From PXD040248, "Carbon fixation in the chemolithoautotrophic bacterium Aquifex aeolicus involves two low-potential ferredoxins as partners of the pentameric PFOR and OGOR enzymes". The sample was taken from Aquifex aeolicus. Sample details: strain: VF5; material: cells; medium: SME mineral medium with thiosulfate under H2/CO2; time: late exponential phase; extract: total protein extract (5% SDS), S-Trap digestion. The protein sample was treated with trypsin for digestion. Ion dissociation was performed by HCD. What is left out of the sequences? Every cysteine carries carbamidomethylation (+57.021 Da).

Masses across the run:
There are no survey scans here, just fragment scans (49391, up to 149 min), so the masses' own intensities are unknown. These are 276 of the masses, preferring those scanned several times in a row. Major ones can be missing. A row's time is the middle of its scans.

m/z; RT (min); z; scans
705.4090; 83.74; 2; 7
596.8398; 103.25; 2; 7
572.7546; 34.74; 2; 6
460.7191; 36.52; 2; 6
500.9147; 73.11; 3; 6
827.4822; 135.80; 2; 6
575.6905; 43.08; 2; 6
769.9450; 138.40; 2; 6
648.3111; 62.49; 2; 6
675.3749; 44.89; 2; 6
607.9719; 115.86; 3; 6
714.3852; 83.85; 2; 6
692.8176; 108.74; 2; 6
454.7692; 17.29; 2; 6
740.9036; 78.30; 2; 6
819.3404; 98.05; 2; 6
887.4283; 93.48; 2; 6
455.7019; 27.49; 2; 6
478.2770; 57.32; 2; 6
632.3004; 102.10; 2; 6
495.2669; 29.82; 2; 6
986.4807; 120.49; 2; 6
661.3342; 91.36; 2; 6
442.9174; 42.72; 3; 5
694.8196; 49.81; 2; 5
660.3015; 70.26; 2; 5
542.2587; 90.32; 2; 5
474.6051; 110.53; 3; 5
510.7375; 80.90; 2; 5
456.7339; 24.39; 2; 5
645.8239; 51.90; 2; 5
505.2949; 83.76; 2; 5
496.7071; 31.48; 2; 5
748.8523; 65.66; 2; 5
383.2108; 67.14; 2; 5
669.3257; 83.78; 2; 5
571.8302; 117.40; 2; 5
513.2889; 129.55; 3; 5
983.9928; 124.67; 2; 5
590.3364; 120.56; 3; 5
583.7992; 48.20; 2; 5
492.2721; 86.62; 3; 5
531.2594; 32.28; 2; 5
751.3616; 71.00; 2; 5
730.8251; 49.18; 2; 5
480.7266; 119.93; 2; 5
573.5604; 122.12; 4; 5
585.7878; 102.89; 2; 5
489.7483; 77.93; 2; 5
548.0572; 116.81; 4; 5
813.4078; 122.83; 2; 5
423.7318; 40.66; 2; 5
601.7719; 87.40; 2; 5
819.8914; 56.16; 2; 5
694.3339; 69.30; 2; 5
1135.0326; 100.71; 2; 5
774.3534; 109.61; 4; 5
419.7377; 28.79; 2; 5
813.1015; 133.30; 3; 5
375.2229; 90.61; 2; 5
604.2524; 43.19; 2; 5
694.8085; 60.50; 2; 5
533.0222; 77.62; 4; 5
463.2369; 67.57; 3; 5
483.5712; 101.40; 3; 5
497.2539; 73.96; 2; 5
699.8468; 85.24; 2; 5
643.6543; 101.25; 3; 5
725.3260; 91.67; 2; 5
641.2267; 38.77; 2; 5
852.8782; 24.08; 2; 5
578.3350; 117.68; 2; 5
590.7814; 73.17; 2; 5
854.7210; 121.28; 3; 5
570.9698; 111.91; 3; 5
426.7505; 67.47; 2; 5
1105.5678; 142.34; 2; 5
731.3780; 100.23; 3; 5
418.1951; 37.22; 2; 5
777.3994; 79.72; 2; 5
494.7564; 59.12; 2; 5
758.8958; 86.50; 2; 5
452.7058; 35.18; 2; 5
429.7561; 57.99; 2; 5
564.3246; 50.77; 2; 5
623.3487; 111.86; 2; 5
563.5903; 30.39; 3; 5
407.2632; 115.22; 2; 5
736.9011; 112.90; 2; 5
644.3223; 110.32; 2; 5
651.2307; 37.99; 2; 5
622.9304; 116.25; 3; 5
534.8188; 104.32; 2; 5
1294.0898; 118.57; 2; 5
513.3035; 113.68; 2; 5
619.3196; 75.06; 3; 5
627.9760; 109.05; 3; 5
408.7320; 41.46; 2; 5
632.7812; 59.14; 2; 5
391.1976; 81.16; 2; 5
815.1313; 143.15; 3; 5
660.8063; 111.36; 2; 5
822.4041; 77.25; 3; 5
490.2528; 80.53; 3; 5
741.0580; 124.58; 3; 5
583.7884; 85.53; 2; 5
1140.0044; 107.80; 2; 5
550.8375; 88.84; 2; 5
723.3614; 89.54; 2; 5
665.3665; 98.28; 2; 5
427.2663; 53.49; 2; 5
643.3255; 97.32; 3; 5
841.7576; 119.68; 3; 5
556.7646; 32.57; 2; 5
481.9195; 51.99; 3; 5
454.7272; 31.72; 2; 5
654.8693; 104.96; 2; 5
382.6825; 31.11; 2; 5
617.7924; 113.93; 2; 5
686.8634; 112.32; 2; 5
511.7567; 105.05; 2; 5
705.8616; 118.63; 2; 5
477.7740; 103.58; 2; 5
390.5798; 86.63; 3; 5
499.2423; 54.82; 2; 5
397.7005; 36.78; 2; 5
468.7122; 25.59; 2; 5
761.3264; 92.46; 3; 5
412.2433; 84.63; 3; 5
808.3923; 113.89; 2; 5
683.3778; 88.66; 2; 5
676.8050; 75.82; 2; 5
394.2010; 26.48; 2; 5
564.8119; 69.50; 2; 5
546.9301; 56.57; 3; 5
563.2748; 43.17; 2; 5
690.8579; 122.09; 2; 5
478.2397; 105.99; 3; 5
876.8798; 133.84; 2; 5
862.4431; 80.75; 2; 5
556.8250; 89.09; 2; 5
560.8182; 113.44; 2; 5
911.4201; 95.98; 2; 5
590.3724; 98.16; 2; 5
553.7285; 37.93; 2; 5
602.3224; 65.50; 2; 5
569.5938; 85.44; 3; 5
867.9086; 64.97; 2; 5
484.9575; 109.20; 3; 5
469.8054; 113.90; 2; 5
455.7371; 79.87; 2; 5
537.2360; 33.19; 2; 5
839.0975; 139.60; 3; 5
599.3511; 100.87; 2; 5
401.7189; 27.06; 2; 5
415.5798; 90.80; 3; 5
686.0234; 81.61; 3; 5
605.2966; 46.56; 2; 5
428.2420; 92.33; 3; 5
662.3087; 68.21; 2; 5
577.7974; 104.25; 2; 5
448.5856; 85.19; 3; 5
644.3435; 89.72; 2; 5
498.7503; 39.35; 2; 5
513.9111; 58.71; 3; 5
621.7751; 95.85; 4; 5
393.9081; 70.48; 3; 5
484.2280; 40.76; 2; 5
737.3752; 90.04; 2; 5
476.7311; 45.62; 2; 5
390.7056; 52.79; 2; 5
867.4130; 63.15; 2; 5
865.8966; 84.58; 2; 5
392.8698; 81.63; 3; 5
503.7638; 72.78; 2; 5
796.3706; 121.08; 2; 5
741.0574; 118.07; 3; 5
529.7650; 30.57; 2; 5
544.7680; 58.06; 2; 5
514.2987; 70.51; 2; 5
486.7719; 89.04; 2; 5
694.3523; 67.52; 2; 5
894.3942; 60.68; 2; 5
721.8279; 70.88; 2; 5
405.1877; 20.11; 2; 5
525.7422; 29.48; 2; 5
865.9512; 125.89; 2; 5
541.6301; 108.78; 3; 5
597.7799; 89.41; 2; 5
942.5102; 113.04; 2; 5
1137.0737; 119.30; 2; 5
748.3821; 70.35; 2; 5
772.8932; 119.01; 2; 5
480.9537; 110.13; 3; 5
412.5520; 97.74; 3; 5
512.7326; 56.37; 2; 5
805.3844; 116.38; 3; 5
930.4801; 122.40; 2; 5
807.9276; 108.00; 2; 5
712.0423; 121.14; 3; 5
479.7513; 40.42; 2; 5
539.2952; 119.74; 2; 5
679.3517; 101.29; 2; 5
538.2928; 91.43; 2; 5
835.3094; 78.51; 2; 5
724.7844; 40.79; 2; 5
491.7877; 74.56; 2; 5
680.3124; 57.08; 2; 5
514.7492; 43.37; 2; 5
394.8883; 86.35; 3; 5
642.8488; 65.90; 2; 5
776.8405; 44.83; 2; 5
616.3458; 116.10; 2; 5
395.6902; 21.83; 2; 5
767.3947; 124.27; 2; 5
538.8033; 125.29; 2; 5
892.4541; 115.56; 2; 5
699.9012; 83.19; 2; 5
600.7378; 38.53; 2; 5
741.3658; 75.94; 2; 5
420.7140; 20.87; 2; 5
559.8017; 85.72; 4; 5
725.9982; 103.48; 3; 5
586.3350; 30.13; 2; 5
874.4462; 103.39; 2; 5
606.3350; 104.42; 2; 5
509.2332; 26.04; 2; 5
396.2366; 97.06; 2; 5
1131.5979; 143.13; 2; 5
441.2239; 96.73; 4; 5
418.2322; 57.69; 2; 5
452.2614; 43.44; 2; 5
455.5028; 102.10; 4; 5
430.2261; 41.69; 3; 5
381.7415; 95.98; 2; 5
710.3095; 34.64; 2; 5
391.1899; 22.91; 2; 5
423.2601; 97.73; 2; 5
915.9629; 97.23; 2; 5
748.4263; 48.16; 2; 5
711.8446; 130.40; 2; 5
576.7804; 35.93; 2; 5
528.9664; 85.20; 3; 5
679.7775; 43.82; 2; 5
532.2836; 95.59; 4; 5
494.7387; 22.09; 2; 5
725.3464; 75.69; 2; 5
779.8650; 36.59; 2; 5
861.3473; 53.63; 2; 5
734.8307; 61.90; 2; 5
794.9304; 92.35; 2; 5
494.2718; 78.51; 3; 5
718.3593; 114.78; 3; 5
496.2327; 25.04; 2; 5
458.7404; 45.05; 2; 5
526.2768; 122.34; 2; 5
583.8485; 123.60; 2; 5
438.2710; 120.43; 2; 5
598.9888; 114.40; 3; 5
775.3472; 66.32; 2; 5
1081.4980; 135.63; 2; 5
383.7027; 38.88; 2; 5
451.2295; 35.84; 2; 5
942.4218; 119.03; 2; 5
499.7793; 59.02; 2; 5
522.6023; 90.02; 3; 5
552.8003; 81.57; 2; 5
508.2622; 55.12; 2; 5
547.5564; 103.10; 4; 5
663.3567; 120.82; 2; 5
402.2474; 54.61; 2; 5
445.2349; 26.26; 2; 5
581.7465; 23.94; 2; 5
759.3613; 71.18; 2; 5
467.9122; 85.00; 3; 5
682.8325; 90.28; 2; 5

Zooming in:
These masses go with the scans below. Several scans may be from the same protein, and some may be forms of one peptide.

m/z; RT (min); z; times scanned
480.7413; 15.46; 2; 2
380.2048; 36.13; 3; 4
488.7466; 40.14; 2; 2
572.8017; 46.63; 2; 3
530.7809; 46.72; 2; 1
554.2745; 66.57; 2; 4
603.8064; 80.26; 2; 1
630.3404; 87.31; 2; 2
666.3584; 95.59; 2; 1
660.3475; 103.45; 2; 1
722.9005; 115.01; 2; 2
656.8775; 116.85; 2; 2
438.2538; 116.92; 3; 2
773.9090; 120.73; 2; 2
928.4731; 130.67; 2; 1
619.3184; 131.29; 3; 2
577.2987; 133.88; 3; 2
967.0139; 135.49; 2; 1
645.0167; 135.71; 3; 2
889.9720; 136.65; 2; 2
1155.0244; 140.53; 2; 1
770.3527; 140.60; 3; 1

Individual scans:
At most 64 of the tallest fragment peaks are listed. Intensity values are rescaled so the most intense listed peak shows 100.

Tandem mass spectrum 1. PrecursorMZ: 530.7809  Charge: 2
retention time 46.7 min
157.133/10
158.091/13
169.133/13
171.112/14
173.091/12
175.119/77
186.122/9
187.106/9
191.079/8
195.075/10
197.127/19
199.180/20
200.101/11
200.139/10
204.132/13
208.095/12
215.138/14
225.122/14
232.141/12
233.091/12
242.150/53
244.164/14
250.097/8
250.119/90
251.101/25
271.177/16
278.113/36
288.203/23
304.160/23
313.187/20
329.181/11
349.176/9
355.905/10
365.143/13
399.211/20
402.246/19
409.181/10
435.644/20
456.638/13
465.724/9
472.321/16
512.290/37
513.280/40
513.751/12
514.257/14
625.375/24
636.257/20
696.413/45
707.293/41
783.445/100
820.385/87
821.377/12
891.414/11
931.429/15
ID: NYSAIISHR
Probability: 99%
Also possible: none in contention
From: Enolase (eno, O66778)
Peaks accounted for: 783.445 -> y7, 250.119 -> a2, 175.119 -> y1, 696.413 -> y6, 512.290 -> y4, 278.113 -> b2, 625.375 -> y5, 399.211 -> y3, 313.187 -> y5^2+, 365.143 -> b3, 158.091 -> y1-NH3

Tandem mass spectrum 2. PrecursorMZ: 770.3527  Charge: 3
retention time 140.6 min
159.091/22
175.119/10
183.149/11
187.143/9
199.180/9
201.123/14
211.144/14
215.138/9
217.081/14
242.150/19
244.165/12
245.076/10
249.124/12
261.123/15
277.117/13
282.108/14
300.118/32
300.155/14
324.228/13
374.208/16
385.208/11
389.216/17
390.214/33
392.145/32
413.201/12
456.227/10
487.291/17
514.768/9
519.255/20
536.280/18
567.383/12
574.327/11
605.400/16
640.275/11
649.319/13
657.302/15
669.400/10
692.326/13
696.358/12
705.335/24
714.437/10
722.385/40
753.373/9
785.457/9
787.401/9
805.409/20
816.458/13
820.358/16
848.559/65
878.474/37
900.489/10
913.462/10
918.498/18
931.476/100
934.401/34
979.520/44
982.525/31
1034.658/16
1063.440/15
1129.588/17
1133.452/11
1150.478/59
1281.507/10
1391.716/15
ID: YPIISIEDPMSENDWEGWK
Probability: 99%
Also possible: none in contention
From: Enolase (eno, O66778)
Peaks accounted for: 931.476 -> b8, 1150.478 -> y9, 934.401 -> y7, 390.214 -> y3, 705.335 -> y5, 159.091 -> Imm-W, 519.255 -> y4, 487.291 -> b4, 374.208 -> b3, 820.358 -> y6, 1063.440 -> y8, 261.123 -> b2, 816.458 -> b7, 324.228 -> internal PII, 1133.452 -> y9-NH3, 574.327 -> b5, 669.400 -> b6-H2O, 1281.507 -> y10, 913.462 -> b8-H2O
Likely co-fragmented peptide: IQFTSDLLPSDITGVSVFNQK (3+), giving 242.150 -> b2, 389.216 -> b3, 536.280 -> y4, 692.326 -> b6, 722.385 -> y6, 805.409 -> b7, 878.474 -> y8, 918.498 -> b8, 979.520 -> y9, 1391.716 -> y13

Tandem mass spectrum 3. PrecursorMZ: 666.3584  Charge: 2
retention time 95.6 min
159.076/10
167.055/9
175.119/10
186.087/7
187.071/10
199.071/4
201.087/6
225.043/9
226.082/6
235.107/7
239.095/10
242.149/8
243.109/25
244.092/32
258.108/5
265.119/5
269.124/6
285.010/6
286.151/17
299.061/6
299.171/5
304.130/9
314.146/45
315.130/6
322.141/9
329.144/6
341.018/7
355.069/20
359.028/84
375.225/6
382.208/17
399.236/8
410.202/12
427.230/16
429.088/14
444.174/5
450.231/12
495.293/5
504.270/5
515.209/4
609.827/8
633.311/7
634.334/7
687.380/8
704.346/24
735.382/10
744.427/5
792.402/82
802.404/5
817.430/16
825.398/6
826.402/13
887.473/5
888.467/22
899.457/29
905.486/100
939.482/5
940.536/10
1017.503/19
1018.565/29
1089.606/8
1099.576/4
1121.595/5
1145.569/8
ID: GANAILGTSMAVAR
Probability: 99%
Also possible: none in contention
From: Enolase (eno, O66778)
Peaks accounted for: 905.486 -> y9, 792.402 -> y8, 314.146 -> b4, 1018.565 -> y10, 243.109 -> b3, 888.467 -> y9-NH3, 286.151 -> a4, 427.230 -> b5, 410.202 -> b5-NH3, 159.076 -> internal GT, 735.382 -> y7, 175.119 -> y1, 399.236 -> y4-NH3, 242.149 -> internal AVA, 1089.606 -> y11, 186.087 -> internal AN, 634.334 -> y6, 226.082 -> b3-NH3, 299.171 -> internal NAI, 887.473 -> y9-H2O

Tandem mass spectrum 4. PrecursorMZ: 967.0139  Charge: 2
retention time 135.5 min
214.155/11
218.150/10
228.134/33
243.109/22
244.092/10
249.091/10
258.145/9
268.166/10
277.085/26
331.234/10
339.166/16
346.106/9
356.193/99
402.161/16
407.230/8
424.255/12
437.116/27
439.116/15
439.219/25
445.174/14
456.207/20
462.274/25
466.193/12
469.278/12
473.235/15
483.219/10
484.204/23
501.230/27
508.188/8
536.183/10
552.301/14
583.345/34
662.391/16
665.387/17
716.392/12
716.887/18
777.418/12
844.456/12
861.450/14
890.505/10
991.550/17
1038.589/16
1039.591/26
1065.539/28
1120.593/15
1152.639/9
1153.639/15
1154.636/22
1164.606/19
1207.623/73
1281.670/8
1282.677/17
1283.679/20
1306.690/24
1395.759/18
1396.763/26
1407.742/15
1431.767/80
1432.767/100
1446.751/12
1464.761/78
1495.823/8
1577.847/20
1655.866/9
ID: LNQIGTVSETLDTVMLAK
Probability: 90%
Also possible: none in contention
From: Enolase (eno, O66778)
Peaks accounted for: 356.193 -> b3, 1464.761 -> y14, 1207.623 -> y11, 228.134 -> b2, 462.274 -> y4, 1306.690 -> y12, 1577.847 -> y15, 991.550 -> y9, 662.391 -> y6, 339.166 -> b3-NH3, 1407.742 -> y13, 1120.593 -> y10, 844.456 -> y16-H2O^2+, 469.278 -> b4, 1446.751 -> y14-H2O, 777.418 -> y7, 218.150 -> y2, 890.505 -> y8, 331.234 -> y3, 258.145 -> internal GTV
Likely co-fragmented peptide: M(ox)ECVLENPYILIYEK (2+), giving 277.085 -> b2, 437.116 -> b3, 439.219 -> y3, 536.183 -> b4, 552.301 -> y4, 665.387 -> y5, 1038.589 -> y8, 1281.670 -> y10

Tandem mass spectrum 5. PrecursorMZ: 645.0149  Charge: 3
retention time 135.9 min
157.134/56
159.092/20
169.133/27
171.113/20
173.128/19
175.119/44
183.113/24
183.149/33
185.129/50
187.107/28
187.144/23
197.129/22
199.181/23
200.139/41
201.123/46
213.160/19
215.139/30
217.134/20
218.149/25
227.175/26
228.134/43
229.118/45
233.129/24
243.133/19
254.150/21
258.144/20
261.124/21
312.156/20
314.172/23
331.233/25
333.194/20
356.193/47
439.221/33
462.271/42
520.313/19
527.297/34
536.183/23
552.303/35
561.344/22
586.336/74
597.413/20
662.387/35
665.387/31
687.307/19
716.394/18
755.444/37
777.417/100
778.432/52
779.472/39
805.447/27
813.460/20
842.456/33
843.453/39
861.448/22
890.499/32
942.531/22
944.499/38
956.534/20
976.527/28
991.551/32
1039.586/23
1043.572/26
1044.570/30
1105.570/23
The same neutral mass as scan 4, in a different charge state and at about the same time. The peaks in common include that scan's b3, y2, y3, y4, y6, y7, y8 and y9.
ID: LNQIGTVSETLDTVMLAK
Probability: 99%
Also possible: none in contention
From: Enolase (eno, O66778)
Peaks accounted for: 777.417 -> y7, 356.193 -> b3, 201.123 -> y2-NH3, 228.134 -> b2, 462.271 -> y4, 200.139 -> a2, 662.387 -> y6, 890.499 -> y8, 991.551 -> y9, 218.149 -> y2, 331.233 -> y3, 561.344 -> y5, 258.144 -> internal GTV
Likely co-fragmented peptide: M(ox)ECVLENPYILIYEK (3+), giving 439.221 -> y3, 536.183 -> b4, 552.303 -> y4, 665.387 -> y5

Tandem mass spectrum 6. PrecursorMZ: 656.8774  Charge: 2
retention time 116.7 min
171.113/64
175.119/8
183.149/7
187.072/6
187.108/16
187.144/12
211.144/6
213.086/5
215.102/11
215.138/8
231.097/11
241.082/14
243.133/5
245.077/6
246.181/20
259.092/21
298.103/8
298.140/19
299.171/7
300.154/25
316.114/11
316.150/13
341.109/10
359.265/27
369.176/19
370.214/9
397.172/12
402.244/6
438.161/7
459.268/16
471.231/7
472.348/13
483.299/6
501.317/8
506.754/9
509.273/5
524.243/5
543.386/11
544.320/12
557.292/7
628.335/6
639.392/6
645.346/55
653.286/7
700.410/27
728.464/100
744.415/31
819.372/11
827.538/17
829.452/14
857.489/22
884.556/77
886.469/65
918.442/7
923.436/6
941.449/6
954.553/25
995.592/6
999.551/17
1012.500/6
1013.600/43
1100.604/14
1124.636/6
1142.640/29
ID: GIEEGVANAILVK
Probability: 99%
Also possible: none in contention
From: Enolase (eno, O66778)
Peaks accounted for: 728.464 -> y7, 884.556 -> y9, 171.113 -> b2, 1013.600 -> y10, 1142.640 -> y11, 359.265 -> y3, 300.154 -> b3, 246.181 -> y2, 827.538 -> y8, 472.348 -> y4, 543.386 -> y5, 316.114 -> internal EEG, 298.103 -> internal EEG-H2O, 299.171 -> internal NAI, 1124.636 -> y11-H2O, 995.592 -> y10-H2O

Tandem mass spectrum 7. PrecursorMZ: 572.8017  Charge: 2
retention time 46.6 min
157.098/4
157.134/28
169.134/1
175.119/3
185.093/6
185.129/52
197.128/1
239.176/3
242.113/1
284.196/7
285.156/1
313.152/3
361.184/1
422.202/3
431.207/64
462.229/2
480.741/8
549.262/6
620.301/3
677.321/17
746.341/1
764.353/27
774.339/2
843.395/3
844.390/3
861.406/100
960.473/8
ID: AIVPSGASTGER
Probability: 99%
Also possible: none in contention
From: Enolase (eno, O66778)
Peaks accounted for: 861.406 -> y9, 431.207 -> y9^2+, 185.129 -> b2, 157.134 -> a2, 764.353 -> y8, 677.321 -> y7, 480.741 -> y10^2+, 960.473 -> y10, 284.196 -> b3, 185.093 -> internal PS, 549.262 -> y5, 157.098 -> internal PS-CO, 422.202 -> y9-H2O^2+, 620.301 -> y6, 175.119 -> y1, 313.152 -> internal PSGA, 843.395 -> y9-H2O, 462.229 -> y4, 361.184 -> y3, 169.134 -> internal VP-CO, 197.128 -> internal VP, 746.341 -> y8-H2O, 242.113 -> internal PSG

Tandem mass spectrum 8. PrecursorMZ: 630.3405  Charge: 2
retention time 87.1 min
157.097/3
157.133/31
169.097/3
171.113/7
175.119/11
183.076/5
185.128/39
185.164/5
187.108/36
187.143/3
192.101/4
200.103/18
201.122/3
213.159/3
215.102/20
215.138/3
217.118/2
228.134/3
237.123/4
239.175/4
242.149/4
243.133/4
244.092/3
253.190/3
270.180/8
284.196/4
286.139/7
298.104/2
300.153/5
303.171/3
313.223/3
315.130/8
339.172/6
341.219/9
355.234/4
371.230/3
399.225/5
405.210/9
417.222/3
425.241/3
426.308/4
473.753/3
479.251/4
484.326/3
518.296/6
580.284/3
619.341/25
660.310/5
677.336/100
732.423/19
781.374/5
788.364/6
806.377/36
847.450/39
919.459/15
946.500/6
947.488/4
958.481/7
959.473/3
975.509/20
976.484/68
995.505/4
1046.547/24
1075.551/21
ID: ALVGLEPYNQR
Probability: 99%
Also possible: none in contention
From: Enolase (eno, O66778)
Peaks accounted for: 677.336 -> y5, 976.484 -> y8, 185.128 -> b2, 806.377 -> y6, 157.133 -> a2, 1075.551 -> y9, 919.459 -> y7, 175.119 -> y1, 341.219 -> b4, 270.180 -> internal LVG, 171.113 -> internal GL, 958.481 -> y8-H2O, 339.172 -> y5^2+, 788.364 -> y6-H2O, 660.310 -> y5-NH3, 185.164 -> internal LV-CO, 399.225 -> internal VGLE, 300.153 -> internal GLE, 243.133 -> internal LE, 284.196 -> b3, 157.097 -> internal VG, 215.138 -> internal LE-CO, 313.223 -> a4, 417.222 -> y3, 213.159 -> internal LV, 580.284 -> y4

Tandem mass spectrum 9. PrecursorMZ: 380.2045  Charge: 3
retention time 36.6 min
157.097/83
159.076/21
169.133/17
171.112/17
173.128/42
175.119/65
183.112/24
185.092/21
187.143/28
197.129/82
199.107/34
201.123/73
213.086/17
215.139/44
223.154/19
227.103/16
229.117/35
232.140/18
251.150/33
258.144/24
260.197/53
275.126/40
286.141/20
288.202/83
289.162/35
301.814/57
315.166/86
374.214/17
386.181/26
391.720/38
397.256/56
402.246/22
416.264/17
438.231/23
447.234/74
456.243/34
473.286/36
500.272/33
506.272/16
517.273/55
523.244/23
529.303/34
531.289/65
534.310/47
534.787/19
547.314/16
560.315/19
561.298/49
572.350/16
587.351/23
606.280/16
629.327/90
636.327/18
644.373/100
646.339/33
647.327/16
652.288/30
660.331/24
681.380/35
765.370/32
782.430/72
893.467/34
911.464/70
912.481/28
ID: AGVETFHHLK
Probability: 99%
Also possible: none in contention
From: Enolase (eno, O66778)
Peaks accounted for: 447.234 -> y7-H2O^2+, 782.430 -> y6, 911.464 -> y7, 397.256 -> y3, 260.197 -> y2, 534.310 -> y4, 391.720 -> y6^2+, 681.380 -> y5, 893.467 -> y7-H2O, 456.243 -> y7^2+, 386.181 -> internal TFH, 523.244 -> internal TFHH, 286.141 -> internal GVE

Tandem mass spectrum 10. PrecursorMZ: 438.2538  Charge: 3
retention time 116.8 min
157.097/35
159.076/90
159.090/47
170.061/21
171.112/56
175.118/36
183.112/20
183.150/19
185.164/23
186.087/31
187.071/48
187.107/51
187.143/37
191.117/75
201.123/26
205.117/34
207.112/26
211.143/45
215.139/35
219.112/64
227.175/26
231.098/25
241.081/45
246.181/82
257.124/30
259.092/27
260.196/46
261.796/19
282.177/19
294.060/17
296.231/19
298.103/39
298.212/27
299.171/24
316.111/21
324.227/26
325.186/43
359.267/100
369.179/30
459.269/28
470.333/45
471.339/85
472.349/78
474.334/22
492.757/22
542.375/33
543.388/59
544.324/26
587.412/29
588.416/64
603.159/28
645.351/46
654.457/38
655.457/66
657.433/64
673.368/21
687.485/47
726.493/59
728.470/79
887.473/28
Same neutral mass as scan 6, in a different charge state and at about the same time. Recurring here: that scan's b2, y2, y3, y4, y5 and y7.
ID: GIEEGVANAILVK
Probability: 99%
Also possible: none in contention
From: Enolase (eno, O66778)
Peaks accounted for: 359.267 -> y3, 246.181 -> y2, 728.470 -> y7, 472.349 -> y4, 657.433 -> y6, 543.388 -> y5, 171.112 -> b2, 257.124 -> internal ANA, 298.212 -> internal AIL, 299.171 -> internal NAI

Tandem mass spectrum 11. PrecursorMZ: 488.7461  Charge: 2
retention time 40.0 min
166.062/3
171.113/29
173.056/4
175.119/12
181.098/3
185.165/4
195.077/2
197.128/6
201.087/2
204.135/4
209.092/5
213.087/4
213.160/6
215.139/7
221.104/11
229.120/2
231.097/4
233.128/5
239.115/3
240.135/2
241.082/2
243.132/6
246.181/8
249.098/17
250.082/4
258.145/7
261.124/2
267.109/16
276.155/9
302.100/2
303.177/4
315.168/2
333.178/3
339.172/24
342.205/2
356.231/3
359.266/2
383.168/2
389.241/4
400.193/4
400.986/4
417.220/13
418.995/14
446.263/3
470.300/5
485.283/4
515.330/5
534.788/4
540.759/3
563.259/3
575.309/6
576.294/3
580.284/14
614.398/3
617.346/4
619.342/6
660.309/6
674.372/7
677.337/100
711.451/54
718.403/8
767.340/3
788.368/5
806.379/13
Compared with scan 8, this peptide measures about 283.19 Da lighter. Recurring here: that scan's y1, y3, y4, y5, y5^2+ and y6.
ID: GLEPYNQR
Probability: 99%
Also possible: none in contention
From: Enolase (eno, O66778)
Peaks accounted for: 677.337 -> y5, 171.113 -> b2, 339.172 -> y5^2+, 580.284 -> y4, 806.379 -> y6, 417.220 -> y3, 175.119 -> y1, 215.139 -> internal LE-CO, 660.309 -> y5-NH3, 243.132 -> internal LE, 788.368 -> y6-H2O, 233.128 -> internal PY-CO, 400.193 -> y3-NH3, 303.177 -> y2, 563.259 -> y4-NH3, 261.124 -> internal PY

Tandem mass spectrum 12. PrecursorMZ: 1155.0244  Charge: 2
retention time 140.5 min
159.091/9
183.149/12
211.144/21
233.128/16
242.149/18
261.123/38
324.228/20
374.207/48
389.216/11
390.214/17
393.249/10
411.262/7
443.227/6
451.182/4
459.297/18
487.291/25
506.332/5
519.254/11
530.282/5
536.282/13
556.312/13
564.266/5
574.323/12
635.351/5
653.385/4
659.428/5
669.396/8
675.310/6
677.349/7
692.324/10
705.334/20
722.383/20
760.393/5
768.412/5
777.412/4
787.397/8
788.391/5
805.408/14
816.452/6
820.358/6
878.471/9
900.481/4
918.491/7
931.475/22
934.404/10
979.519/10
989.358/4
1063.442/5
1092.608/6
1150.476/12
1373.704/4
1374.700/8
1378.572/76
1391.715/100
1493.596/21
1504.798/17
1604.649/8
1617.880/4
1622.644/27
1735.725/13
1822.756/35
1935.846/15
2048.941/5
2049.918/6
The same neutral mass as scan 2, in a different charge state and at about the same time. Shared peaks include scan 2's b8, y3, y4, y5, y6, y7, y8 and y9.
ID: YPIISIEDPMSENDWEGWK
Probability: 99%
Also possible: none in contention
From: Enolase (eno, O66778)
Peaks accounted for: 1378.572 -> y11, 374.207 -> b3, 261.123 -> b2, 1822.756 -> y15, 1622.644 -> y13, 487.291 -> b4, 931.475 -> b8, 1493.596 -> y12, 211.144 -> internal PI, 324.228 -> internal PII, 705.334 -> y5, 459.297 -> a4, 390.214 -> y3, 233.128 -> a2, 1935.846 -> y16, 1735.725 -> y14, 556.312 -> b5-H2O, 574.323 -> b5, 183.149 -> internal PI-CO, 1150.476 -> y9, 519.254 -> y4, 934.404 -> y7, 159.091 -> Imm-W, 669.396 -> b6-H2O, 411.262 -> internal PIIS, 816.452 -> b7, 820.358 -> y6, 1063.442 -> y8, 2048.941 -> y17, 653.385 -> internal PIISIE
Likely co-fragmented peptide: IQFTSDLLPSDITGVSVFNQK (2+), giving 242.149 -> b2, 389.216 -> b3, 536.282 -> y4, 635.351 -> y5, 692.324 -> b6, 722.383 -> y6, 805.408 -> b7, 878.471 -> y8, 918.491 -> b8, 979.519 -> y9, 1092.608 -> y10, 1391.715 -> y13, 1504.798 -> y14, 1617.880 -> y15

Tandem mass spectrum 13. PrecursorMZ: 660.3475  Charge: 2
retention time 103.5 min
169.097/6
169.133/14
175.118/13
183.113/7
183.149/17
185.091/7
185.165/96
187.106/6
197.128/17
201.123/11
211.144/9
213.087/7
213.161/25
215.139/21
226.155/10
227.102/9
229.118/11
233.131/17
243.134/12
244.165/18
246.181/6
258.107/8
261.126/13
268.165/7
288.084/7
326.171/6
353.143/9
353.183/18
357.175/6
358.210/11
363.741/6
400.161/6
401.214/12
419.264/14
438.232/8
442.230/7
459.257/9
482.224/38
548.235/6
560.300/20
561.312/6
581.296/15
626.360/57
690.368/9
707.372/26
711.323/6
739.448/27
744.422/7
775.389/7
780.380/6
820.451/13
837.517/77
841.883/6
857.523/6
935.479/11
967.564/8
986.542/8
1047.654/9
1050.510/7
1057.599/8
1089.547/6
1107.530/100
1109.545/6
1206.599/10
ID: LVGDDLFTTNPK
Probability: 99%
Also possible: none in contention
From: Enolase (eno, O66778)
Peaks accounted for: 1107.530 -> y10, 185.165 -> a2, 482.224 -> b5-H2O, 707.372 -> y6, 213.161 -> b2, 560.300 -> y5, 244.165 -> y2, 820.451 -> y7, 935.479 -> y8, 358.210 -> y3, 1206.599 -> y11, 226.155 -> y2-H2O, 459.257 -> y4, 442.230 -> y4-NH3, 1050.510 -> y9, 288.084 -> internal GDD

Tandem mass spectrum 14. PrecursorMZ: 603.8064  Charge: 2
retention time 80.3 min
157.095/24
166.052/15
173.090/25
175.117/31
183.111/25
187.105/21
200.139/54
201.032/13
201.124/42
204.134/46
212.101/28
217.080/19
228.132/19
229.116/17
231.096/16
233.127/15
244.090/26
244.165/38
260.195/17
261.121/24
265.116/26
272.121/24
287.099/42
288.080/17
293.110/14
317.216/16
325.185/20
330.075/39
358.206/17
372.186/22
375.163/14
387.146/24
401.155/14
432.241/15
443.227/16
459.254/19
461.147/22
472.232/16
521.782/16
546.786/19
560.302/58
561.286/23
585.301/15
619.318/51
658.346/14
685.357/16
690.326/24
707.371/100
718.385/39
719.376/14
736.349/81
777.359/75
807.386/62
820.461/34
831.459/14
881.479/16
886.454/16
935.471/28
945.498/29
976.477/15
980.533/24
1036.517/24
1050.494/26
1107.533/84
Compared with scan 13, the neutral mass is about 113.08 Da lighter. Shared peaks include scan 13's y3, y4, y5, y6, y7, y8, y9 and y10.
ID: VGDDLFTTNPK
Probability: 99%
Also possible: none in contention
From: Enolase (eno, O66778)
Peaks accounted for: 707.371 -> y6, 1107.533 -> y10, 560.302 -> y5, 244.165 -> y2, 820.461 -> y7, 935.471 -> y8, 1050.494 -> y9, 387.146 -> b4, 272.121 -> b3, 157.095 -> b2, 459.254 -> y4, 358.206 -> y3, 288.080 -> internal GDD

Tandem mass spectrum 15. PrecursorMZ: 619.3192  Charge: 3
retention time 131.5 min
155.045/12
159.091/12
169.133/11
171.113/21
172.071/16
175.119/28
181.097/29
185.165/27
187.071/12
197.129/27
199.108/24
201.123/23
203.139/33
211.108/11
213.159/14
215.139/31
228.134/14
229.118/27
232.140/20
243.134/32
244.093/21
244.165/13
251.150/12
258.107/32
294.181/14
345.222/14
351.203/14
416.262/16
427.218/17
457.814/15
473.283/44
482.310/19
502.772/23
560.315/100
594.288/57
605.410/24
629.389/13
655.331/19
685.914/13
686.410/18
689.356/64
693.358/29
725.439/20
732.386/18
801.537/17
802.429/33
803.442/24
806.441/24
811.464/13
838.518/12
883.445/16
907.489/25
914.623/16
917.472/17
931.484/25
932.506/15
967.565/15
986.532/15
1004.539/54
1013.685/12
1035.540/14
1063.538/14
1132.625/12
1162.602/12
ID: GNPTVEVEVELESGALGR
Probability: 99%
Also possible: none in contention
From: Enolase (eno, O66778)
Peaks accounted for: 560.315 -> y6, 689.356 -> y7, 473.283 -> y5, 175.119 -> y1, 931.484 -> y9, 232.140 -> y2, 655.331 -> internal PTVEVE, 427.218 -> internal PTVE, 416.262 -> y4, 172.071 -> b2, 345.222 -> y3, 155.045 -> b2-NH3

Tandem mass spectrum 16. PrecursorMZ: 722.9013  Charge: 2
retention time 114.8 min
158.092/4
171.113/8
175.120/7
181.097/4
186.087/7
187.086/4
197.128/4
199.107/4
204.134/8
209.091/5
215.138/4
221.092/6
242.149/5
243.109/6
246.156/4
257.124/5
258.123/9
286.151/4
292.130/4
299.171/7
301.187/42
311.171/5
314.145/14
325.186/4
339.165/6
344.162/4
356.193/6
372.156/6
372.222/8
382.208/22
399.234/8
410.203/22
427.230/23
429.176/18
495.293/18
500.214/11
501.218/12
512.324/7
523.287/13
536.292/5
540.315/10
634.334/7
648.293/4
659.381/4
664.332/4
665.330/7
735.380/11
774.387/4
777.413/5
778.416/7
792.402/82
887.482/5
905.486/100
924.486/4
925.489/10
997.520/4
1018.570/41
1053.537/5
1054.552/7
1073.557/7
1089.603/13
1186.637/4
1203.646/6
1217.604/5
Against scan 3, the neutral mass is about 113.09 Da heavier. Shared peaks include scan 3's y1, y6, y7, y8, y9, y10 and y11. Moved by the same mass: scan 3's b3 to 356.193 (b4 here), b4 to 427.230 (b5 here), b5 to 540.315 (b6 here).
ID: LGANAILGTSMAVAR
Probability: 99%
Also possible: none in contention
From: Enolase (eno, O66778)
Peaks accounted for: 905.486 -> y9, 792.402 -> y8, 1018.570 -> y10, 427.230 -> b5, 410.203 -> b5-NH3, 314.145 -> internal GANA, 1089.603 -> y11, 523.287 -> b6-NH3, 735.380 -> y7, 540.315 -> b6, 171.113 -> b2, 399.234 -> y4-NH3, 299.171 -> internal NAI, 186.087 -> internal AN, 175.120 -> y1, 634.334 -> y6, 356.193 -> b4, 339.165 -> b4-NH3, 1203.646 -> y12, 243.109 -> internal GAN, 257.124 -> internal ANA, 887.482 -> y9-H2O, 242.149 -> b3, 774.387 -> y8-H2O, 246.156 -> y2, 158.092 -> y1-NH3

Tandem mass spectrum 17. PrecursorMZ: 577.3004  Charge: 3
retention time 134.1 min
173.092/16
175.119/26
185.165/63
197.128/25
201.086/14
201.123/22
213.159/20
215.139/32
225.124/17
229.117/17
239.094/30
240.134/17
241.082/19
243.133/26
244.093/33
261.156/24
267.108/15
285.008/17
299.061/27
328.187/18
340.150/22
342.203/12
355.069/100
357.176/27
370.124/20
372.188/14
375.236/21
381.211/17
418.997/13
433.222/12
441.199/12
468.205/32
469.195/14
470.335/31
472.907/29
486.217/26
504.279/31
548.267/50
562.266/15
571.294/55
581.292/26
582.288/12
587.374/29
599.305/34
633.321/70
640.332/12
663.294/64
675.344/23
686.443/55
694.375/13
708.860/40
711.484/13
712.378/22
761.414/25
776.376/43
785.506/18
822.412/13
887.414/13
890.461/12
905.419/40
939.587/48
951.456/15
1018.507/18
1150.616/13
ID: EIDQILIELDGTENK
Probability: 99%
Also possible: none in contention
From: Enolase (eno, O66778)
Peaks accounted for: 663.294 -> y6, 571.294 -> p-H2O^3+, 548.267 -> y5, 776.376 -> y7, 905.419 -> y8, 599.305 -> b5, 215.139 -> a2, 468.205 -> b4-H2O, 357.176 -> internal IDQ, 581.292 -> b5-H2O, 243.133 -> b2, 486.217 -> b4, 261.156 -> y2, 340.150 -> b3-H2O, 712.378 -> b6, 1018.507 -> y9, 225.124 -> b2-H2O, 469.195 -> b4-NH3, 372.188 -> y3-H2O, 887.414 -> y8-H2O, 694.375 -> b6-H2O

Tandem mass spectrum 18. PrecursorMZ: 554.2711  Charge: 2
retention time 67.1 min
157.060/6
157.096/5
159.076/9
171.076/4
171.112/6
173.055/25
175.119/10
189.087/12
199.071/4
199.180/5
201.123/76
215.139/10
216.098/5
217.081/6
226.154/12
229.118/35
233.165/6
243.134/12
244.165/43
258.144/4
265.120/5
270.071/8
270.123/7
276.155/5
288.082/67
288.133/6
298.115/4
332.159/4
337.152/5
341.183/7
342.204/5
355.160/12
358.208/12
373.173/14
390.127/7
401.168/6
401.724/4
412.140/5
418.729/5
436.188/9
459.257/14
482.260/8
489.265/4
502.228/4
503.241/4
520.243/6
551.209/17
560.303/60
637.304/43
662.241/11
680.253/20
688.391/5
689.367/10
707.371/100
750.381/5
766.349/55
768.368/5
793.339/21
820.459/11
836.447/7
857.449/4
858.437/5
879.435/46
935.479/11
Relative to scan 14, this peptide measures about 99.07 Da lighter. Recurring here: that scan's y2, y3, y4, y5, y6, y7 and y8. Moved by the same mass: scan 14's b3 to 173.055 (b2 here), b4 to 288.082 (b3 here).
ID: GDDLFTTNPK
Probability: 99%
Also possible: none in contention
From: Enolase (eno, O66778)
Peaks accounted for: 707.371 -> y6, 288.082 -> b3, 560.303 -> y5, 244.165 -> y2, 173.055 -> b2, 459.257 -> y4, 373.173 -> a4, 226.154 -> y2-H2O, 358.208 -> y3, 820.459 -> y7, 935.479 -> y8, 689.367 -> y6-H2O, 270.071 -> b3-H2O, 341.183 -> y3-NH3, 401.168 -> b4, 401.724 -> y7-H2O^2+

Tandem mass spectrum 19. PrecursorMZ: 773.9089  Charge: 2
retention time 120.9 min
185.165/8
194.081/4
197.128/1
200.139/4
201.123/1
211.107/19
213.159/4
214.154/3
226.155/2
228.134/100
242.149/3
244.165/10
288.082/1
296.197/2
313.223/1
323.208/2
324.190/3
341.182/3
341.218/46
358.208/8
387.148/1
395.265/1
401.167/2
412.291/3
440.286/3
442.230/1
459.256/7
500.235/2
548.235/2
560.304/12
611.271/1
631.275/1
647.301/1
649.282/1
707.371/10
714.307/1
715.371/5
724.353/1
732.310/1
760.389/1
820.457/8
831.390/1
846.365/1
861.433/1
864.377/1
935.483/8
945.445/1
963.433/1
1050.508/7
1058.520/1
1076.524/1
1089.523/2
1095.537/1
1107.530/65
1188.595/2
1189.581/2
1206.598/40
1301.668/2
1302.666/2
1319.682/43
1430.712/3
Compared with scan 13, the neutral mass is about 227.12 Da heavier. Recurring here: that scan's y4, y5, y6, y7, y8, y9, y10 and y11. Shifted by that mass: that scan's b2 to 440.286 (b4 here).
ID: VQLVGDDLFTTNPK
Probability: 99%
Also possible: none in contention
From: Enolase (eno, O66778)
Peaks accounted for: 228.134 -> b2, 1107.530 -> y10, 341.218 -> b3, 1319.682 -> y12, 1206.598 -> y11, 211.107 -> b2-NH3, 560.304 -> y5, 707.371 -> y6, 244.165 -> y2, 935.483 -> y8, 358.208 -> y3, 820.457 -> y7, 185.165 -> internal LV-CO, 1050.508 -> y9, 459.256 -> y4, 715.371 -> y13-H2O^2+, 200.139 -> a2, 213.159 -> internal LV, 324.190 -> b3-NH3, 242.149 -> internal QL, 1430.712 -> y13-NH3, 214.154 -> internal QL-CO, 412.291 -> a4, 440.286 -> b4, 341.182 -> y3-NH3, 1089.523 -> y10-H2O, 1188.595 -> y11-H2O, 1302.666 -> y12-NH3, 1301.668 -> y12-H2O, 323.208 -> b3-H2O, 226.155 -> y2-H2O, 1189.581 -> y11-NH3, 401.167 -> internal GDDL, 442.230 -> y4-NH3, 387.148 -> internal VGDD, 288.082 -> internal GDD, 313.223 -> a3

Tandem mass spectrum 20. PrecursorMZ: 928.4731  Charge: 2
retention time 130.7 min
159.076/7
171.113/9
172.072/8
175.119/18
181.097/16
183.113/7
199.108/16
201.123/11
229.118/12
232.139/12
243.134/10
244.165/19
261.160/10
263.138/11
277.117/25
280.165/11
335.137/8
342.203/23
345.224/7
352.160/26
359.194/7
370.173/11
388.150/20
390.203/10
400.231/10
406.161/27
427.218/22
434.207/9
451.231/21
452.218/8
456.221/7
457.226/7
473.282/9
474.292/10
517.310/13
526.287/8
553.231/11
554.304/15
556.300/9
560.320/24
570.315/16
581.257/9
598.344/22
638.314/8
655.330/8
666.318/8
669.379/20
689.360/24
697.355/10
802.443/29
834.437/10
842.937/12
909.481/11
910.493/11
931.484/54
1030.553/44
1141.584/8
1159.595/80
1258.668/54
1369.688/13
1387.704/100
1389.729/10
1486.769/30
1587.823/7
Same neutral mass as scan 15, in a different charge state. Recurring here: that scan's b2, y1, y2, y3, y5, y6, y7 and y9.
ID: GNPTVEVEVELESGALGR
Probability: 99%
Also possible: none in contention
From: Enolase (eno, O66778)
Peaks accounted for: 1387.704 -> y13, 1159.595 -> y11, 931.484 -> y9, 1258.668 -> y12, 1030.553 -> y10, 1486.769 -> y14, 802.443 -> y8, 352.160 -> b4-H2O, 560.320 -> y6, 689.360 -> y7, 342.203 -> internal VEL, 427.218 -> internal PTVE, 451.231 -> b5-H2O, 175.119 -> y1, 181.097 -> internal PT-H2O, 199.108 -> internal PT, 1369.688 -> y13-H2O, 232.139 -> y2, 842.937 -> y16^2+, 229.118 -> internal VE, 370.173 -> b4, 201.123 -> internal TV, 697.355 -> b7, 834.437 -> y16-NH3^2+, 243.134 -> internal EL, 473.282 -> y5, 581.257 -> b6-NH3, 171.113 -> internal LG, 655.330 -> internal PTVEVE, 1141.584 -> y11-H2O, 526.287 -> internal PTVEV, 452.218 -> b5-NH3, 172.072 -> b2, 183.113 -> internal TV-H2O, 1587.823 -> y15, 457.226 -> internal VEVE, 345.224 -> y3

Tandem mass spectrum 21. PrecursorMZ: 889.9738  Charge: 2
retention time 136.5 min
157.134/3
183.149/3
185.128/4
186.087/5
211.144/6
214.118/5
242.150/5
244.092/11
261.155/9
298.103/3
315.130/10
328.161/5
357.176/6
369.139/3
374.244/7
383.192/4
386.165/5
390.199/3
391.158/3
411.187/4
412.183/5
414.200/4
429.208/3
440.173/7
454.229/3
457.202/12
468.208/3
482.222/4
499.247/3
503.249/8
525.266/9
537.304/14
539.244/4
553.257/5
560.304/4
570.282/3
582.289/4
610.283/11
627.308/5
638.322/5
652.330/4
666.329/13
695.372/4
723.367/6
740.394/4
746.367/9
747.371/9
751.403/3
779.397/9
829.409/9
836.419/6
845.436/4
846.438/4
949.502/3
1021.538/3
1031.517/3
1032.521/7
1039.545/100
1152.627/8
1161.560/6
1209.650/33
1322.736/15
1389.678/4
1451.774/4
ID: AAANELGIPLYEYLGGK
Probability: 99%
Also possible: none in contention
From: Enolase (eno, O66778)
Peaks accounted for: 1039.545 -> y9, 1209.650 -> y11, 1322.736 -> y12, 537.304 -> y5, 457.202 -> b5, 610.283 -> b7-NH3, 244.092 -> internal NE, 315.130 -> internal ANE, 261.155 -> y3, 779.397 -> internal PLYEYL, 829.409 -> y7, 503.249 -> internal PLYE, 1152.627 -> y10, 440.173 -> b5-NH3, 723.367 -> b8-NH3, 357.176 -> internal NEL, 211.144 -> internal IP, 186.087 -> internal AN, 627.308 -> b7, 553.257 -> b6-NH3, 386.165 -> internal AANE, 214.118 -> b3, 328.161 -> b4, 414.200 -> internal NELG, 740.394 -> b8, 1451.774 -> y13, 570.282 -> b6, 1021.538 -> y9-H2O, 183.149 -> internal IP-CO, 429.208 -> a5
Likely co-fragmented peptide: IAGFDIEWVGEGINEK (2+), giving 185.128 -> b2, 242.150 -> b3, 390.199 -> y3, 560.304 -> y5, 746.367 -> b7, 845.436 -> y8, 1031.517 -> b9

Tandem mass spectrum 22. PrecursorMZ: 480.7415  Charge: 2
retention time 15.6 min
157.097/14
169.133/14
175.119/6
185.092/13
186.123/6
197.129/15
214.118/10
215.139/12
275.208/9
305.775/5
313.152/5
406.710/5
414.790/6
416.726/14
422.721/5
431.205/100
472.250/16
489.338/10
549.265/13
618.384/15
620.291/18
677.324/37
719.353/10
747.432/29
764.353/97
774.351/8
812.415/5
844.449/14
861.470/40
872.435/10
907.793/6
Relative to scan 7, this peptide measures about 184.12 Da lighter. The peaks in common include that scan's y1, y5, y6, y7, y8 and y9^2+.
ID: VPSGASTGER
Probability: 99%
Also possible: none in contention
From: Enolase (eno, O66778)
Peaks accounted for: 431.205 -> y9^2+, 764.353 -> y8, 677.324 -> y7, 620.291 -> y6, 197.129 -> b2, 169.133 -> a2, 157.097 -> internal PS-CO, 549.265 -> y5, 185.092 -> internal PS, 175.119 -> y1, 313.152 -> internal PSGA

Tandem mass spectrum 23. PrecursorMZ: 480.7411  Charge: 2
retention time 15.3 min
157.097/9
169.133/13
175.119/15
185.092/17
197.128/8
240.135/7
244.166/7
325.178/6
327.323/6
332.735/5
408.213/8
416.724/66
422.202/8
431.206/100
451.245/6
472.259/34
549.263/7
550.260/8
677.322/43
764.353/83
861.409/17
The same precursor as scan 22 and at about the same time. The peaks in common include scan 22's b2, y1, y5, y7, y8 and y9^2+.
ID: VPSGASTGER
Probability: 99%
Also possible: none in contention
From: Enolase (eno, O66778)
Peaks accounted for: 431.206 -> y9^2+, 764.353 -> y8, 677.322 -> y7, 185.092 -> internal PS, 861.409 -> y9, 175.119 -> y1, 169.133 -> a2, 157.097 -> internal PS-CO, 197.128 -> b2, 422.202 -> y9-H2O^2+, 549.263 -> y5

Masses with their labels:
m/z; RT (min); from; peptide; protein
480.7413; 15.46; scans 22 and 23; VPSGASTGER; eno
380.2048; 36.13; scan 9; AGVETFHHLK; eno
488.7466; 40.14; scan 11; GLEPYNQR; eno
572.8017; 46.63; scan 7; AIVPSGASTGER; eno
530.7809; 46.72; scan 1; NYSAIISHR; eno
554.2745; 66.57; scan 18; GDDLFTTNPK; eno
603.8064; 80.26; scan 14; VGDDLFTTNPK; eno
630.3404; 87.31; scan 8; ALVGLEPYNQR; eno
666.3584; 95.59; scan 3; GANAILGTSMAVAR; eno
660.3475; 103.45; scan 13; LVGDDLFTTNPK; eno
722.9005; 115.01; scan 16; LGANAILGTSMAVAR; eno
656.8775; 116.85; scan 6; GIEEGVANAILVK; eno
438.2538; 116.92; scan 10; GIEEGVANAILVK; eno
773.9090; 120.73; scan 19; VQLVGDDLFTTNPK; eno
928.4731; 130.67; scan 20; GNPTVEVEVELESGALGR; eno
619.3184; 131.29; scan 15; GNPTVEVEVELESGALGR; eno
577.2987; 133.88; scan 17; EIDQILIELDGTENK; eno
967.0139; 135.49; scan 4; LNQIGTVSETLDTVMLAK; eno
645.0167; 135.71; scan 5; LNQIGTVSETLDTVMLAK; eno
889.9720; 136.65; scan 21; AAANELGIPLYEYLGGK; eno
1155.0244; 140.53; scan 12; YPIISIEDPMSENDWEGWK; eno
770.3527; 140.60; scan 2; YPIISIEDPMSENDWEGWK; eno

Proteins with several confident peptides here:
- Scans 1, 2, 3, 4, 5, 6, 7, 8, 9, 10, 11, 12, 13, 14, 15, 16, 17, 18, 19, 20, 21, 22 and 23: 18 peptides of Enolase (eno, O66778). These scans cover residues 17-46, 78-103, 106-137, 181-190, 277-295, 305-318, 323-353 and 356-364 of its 426 residues.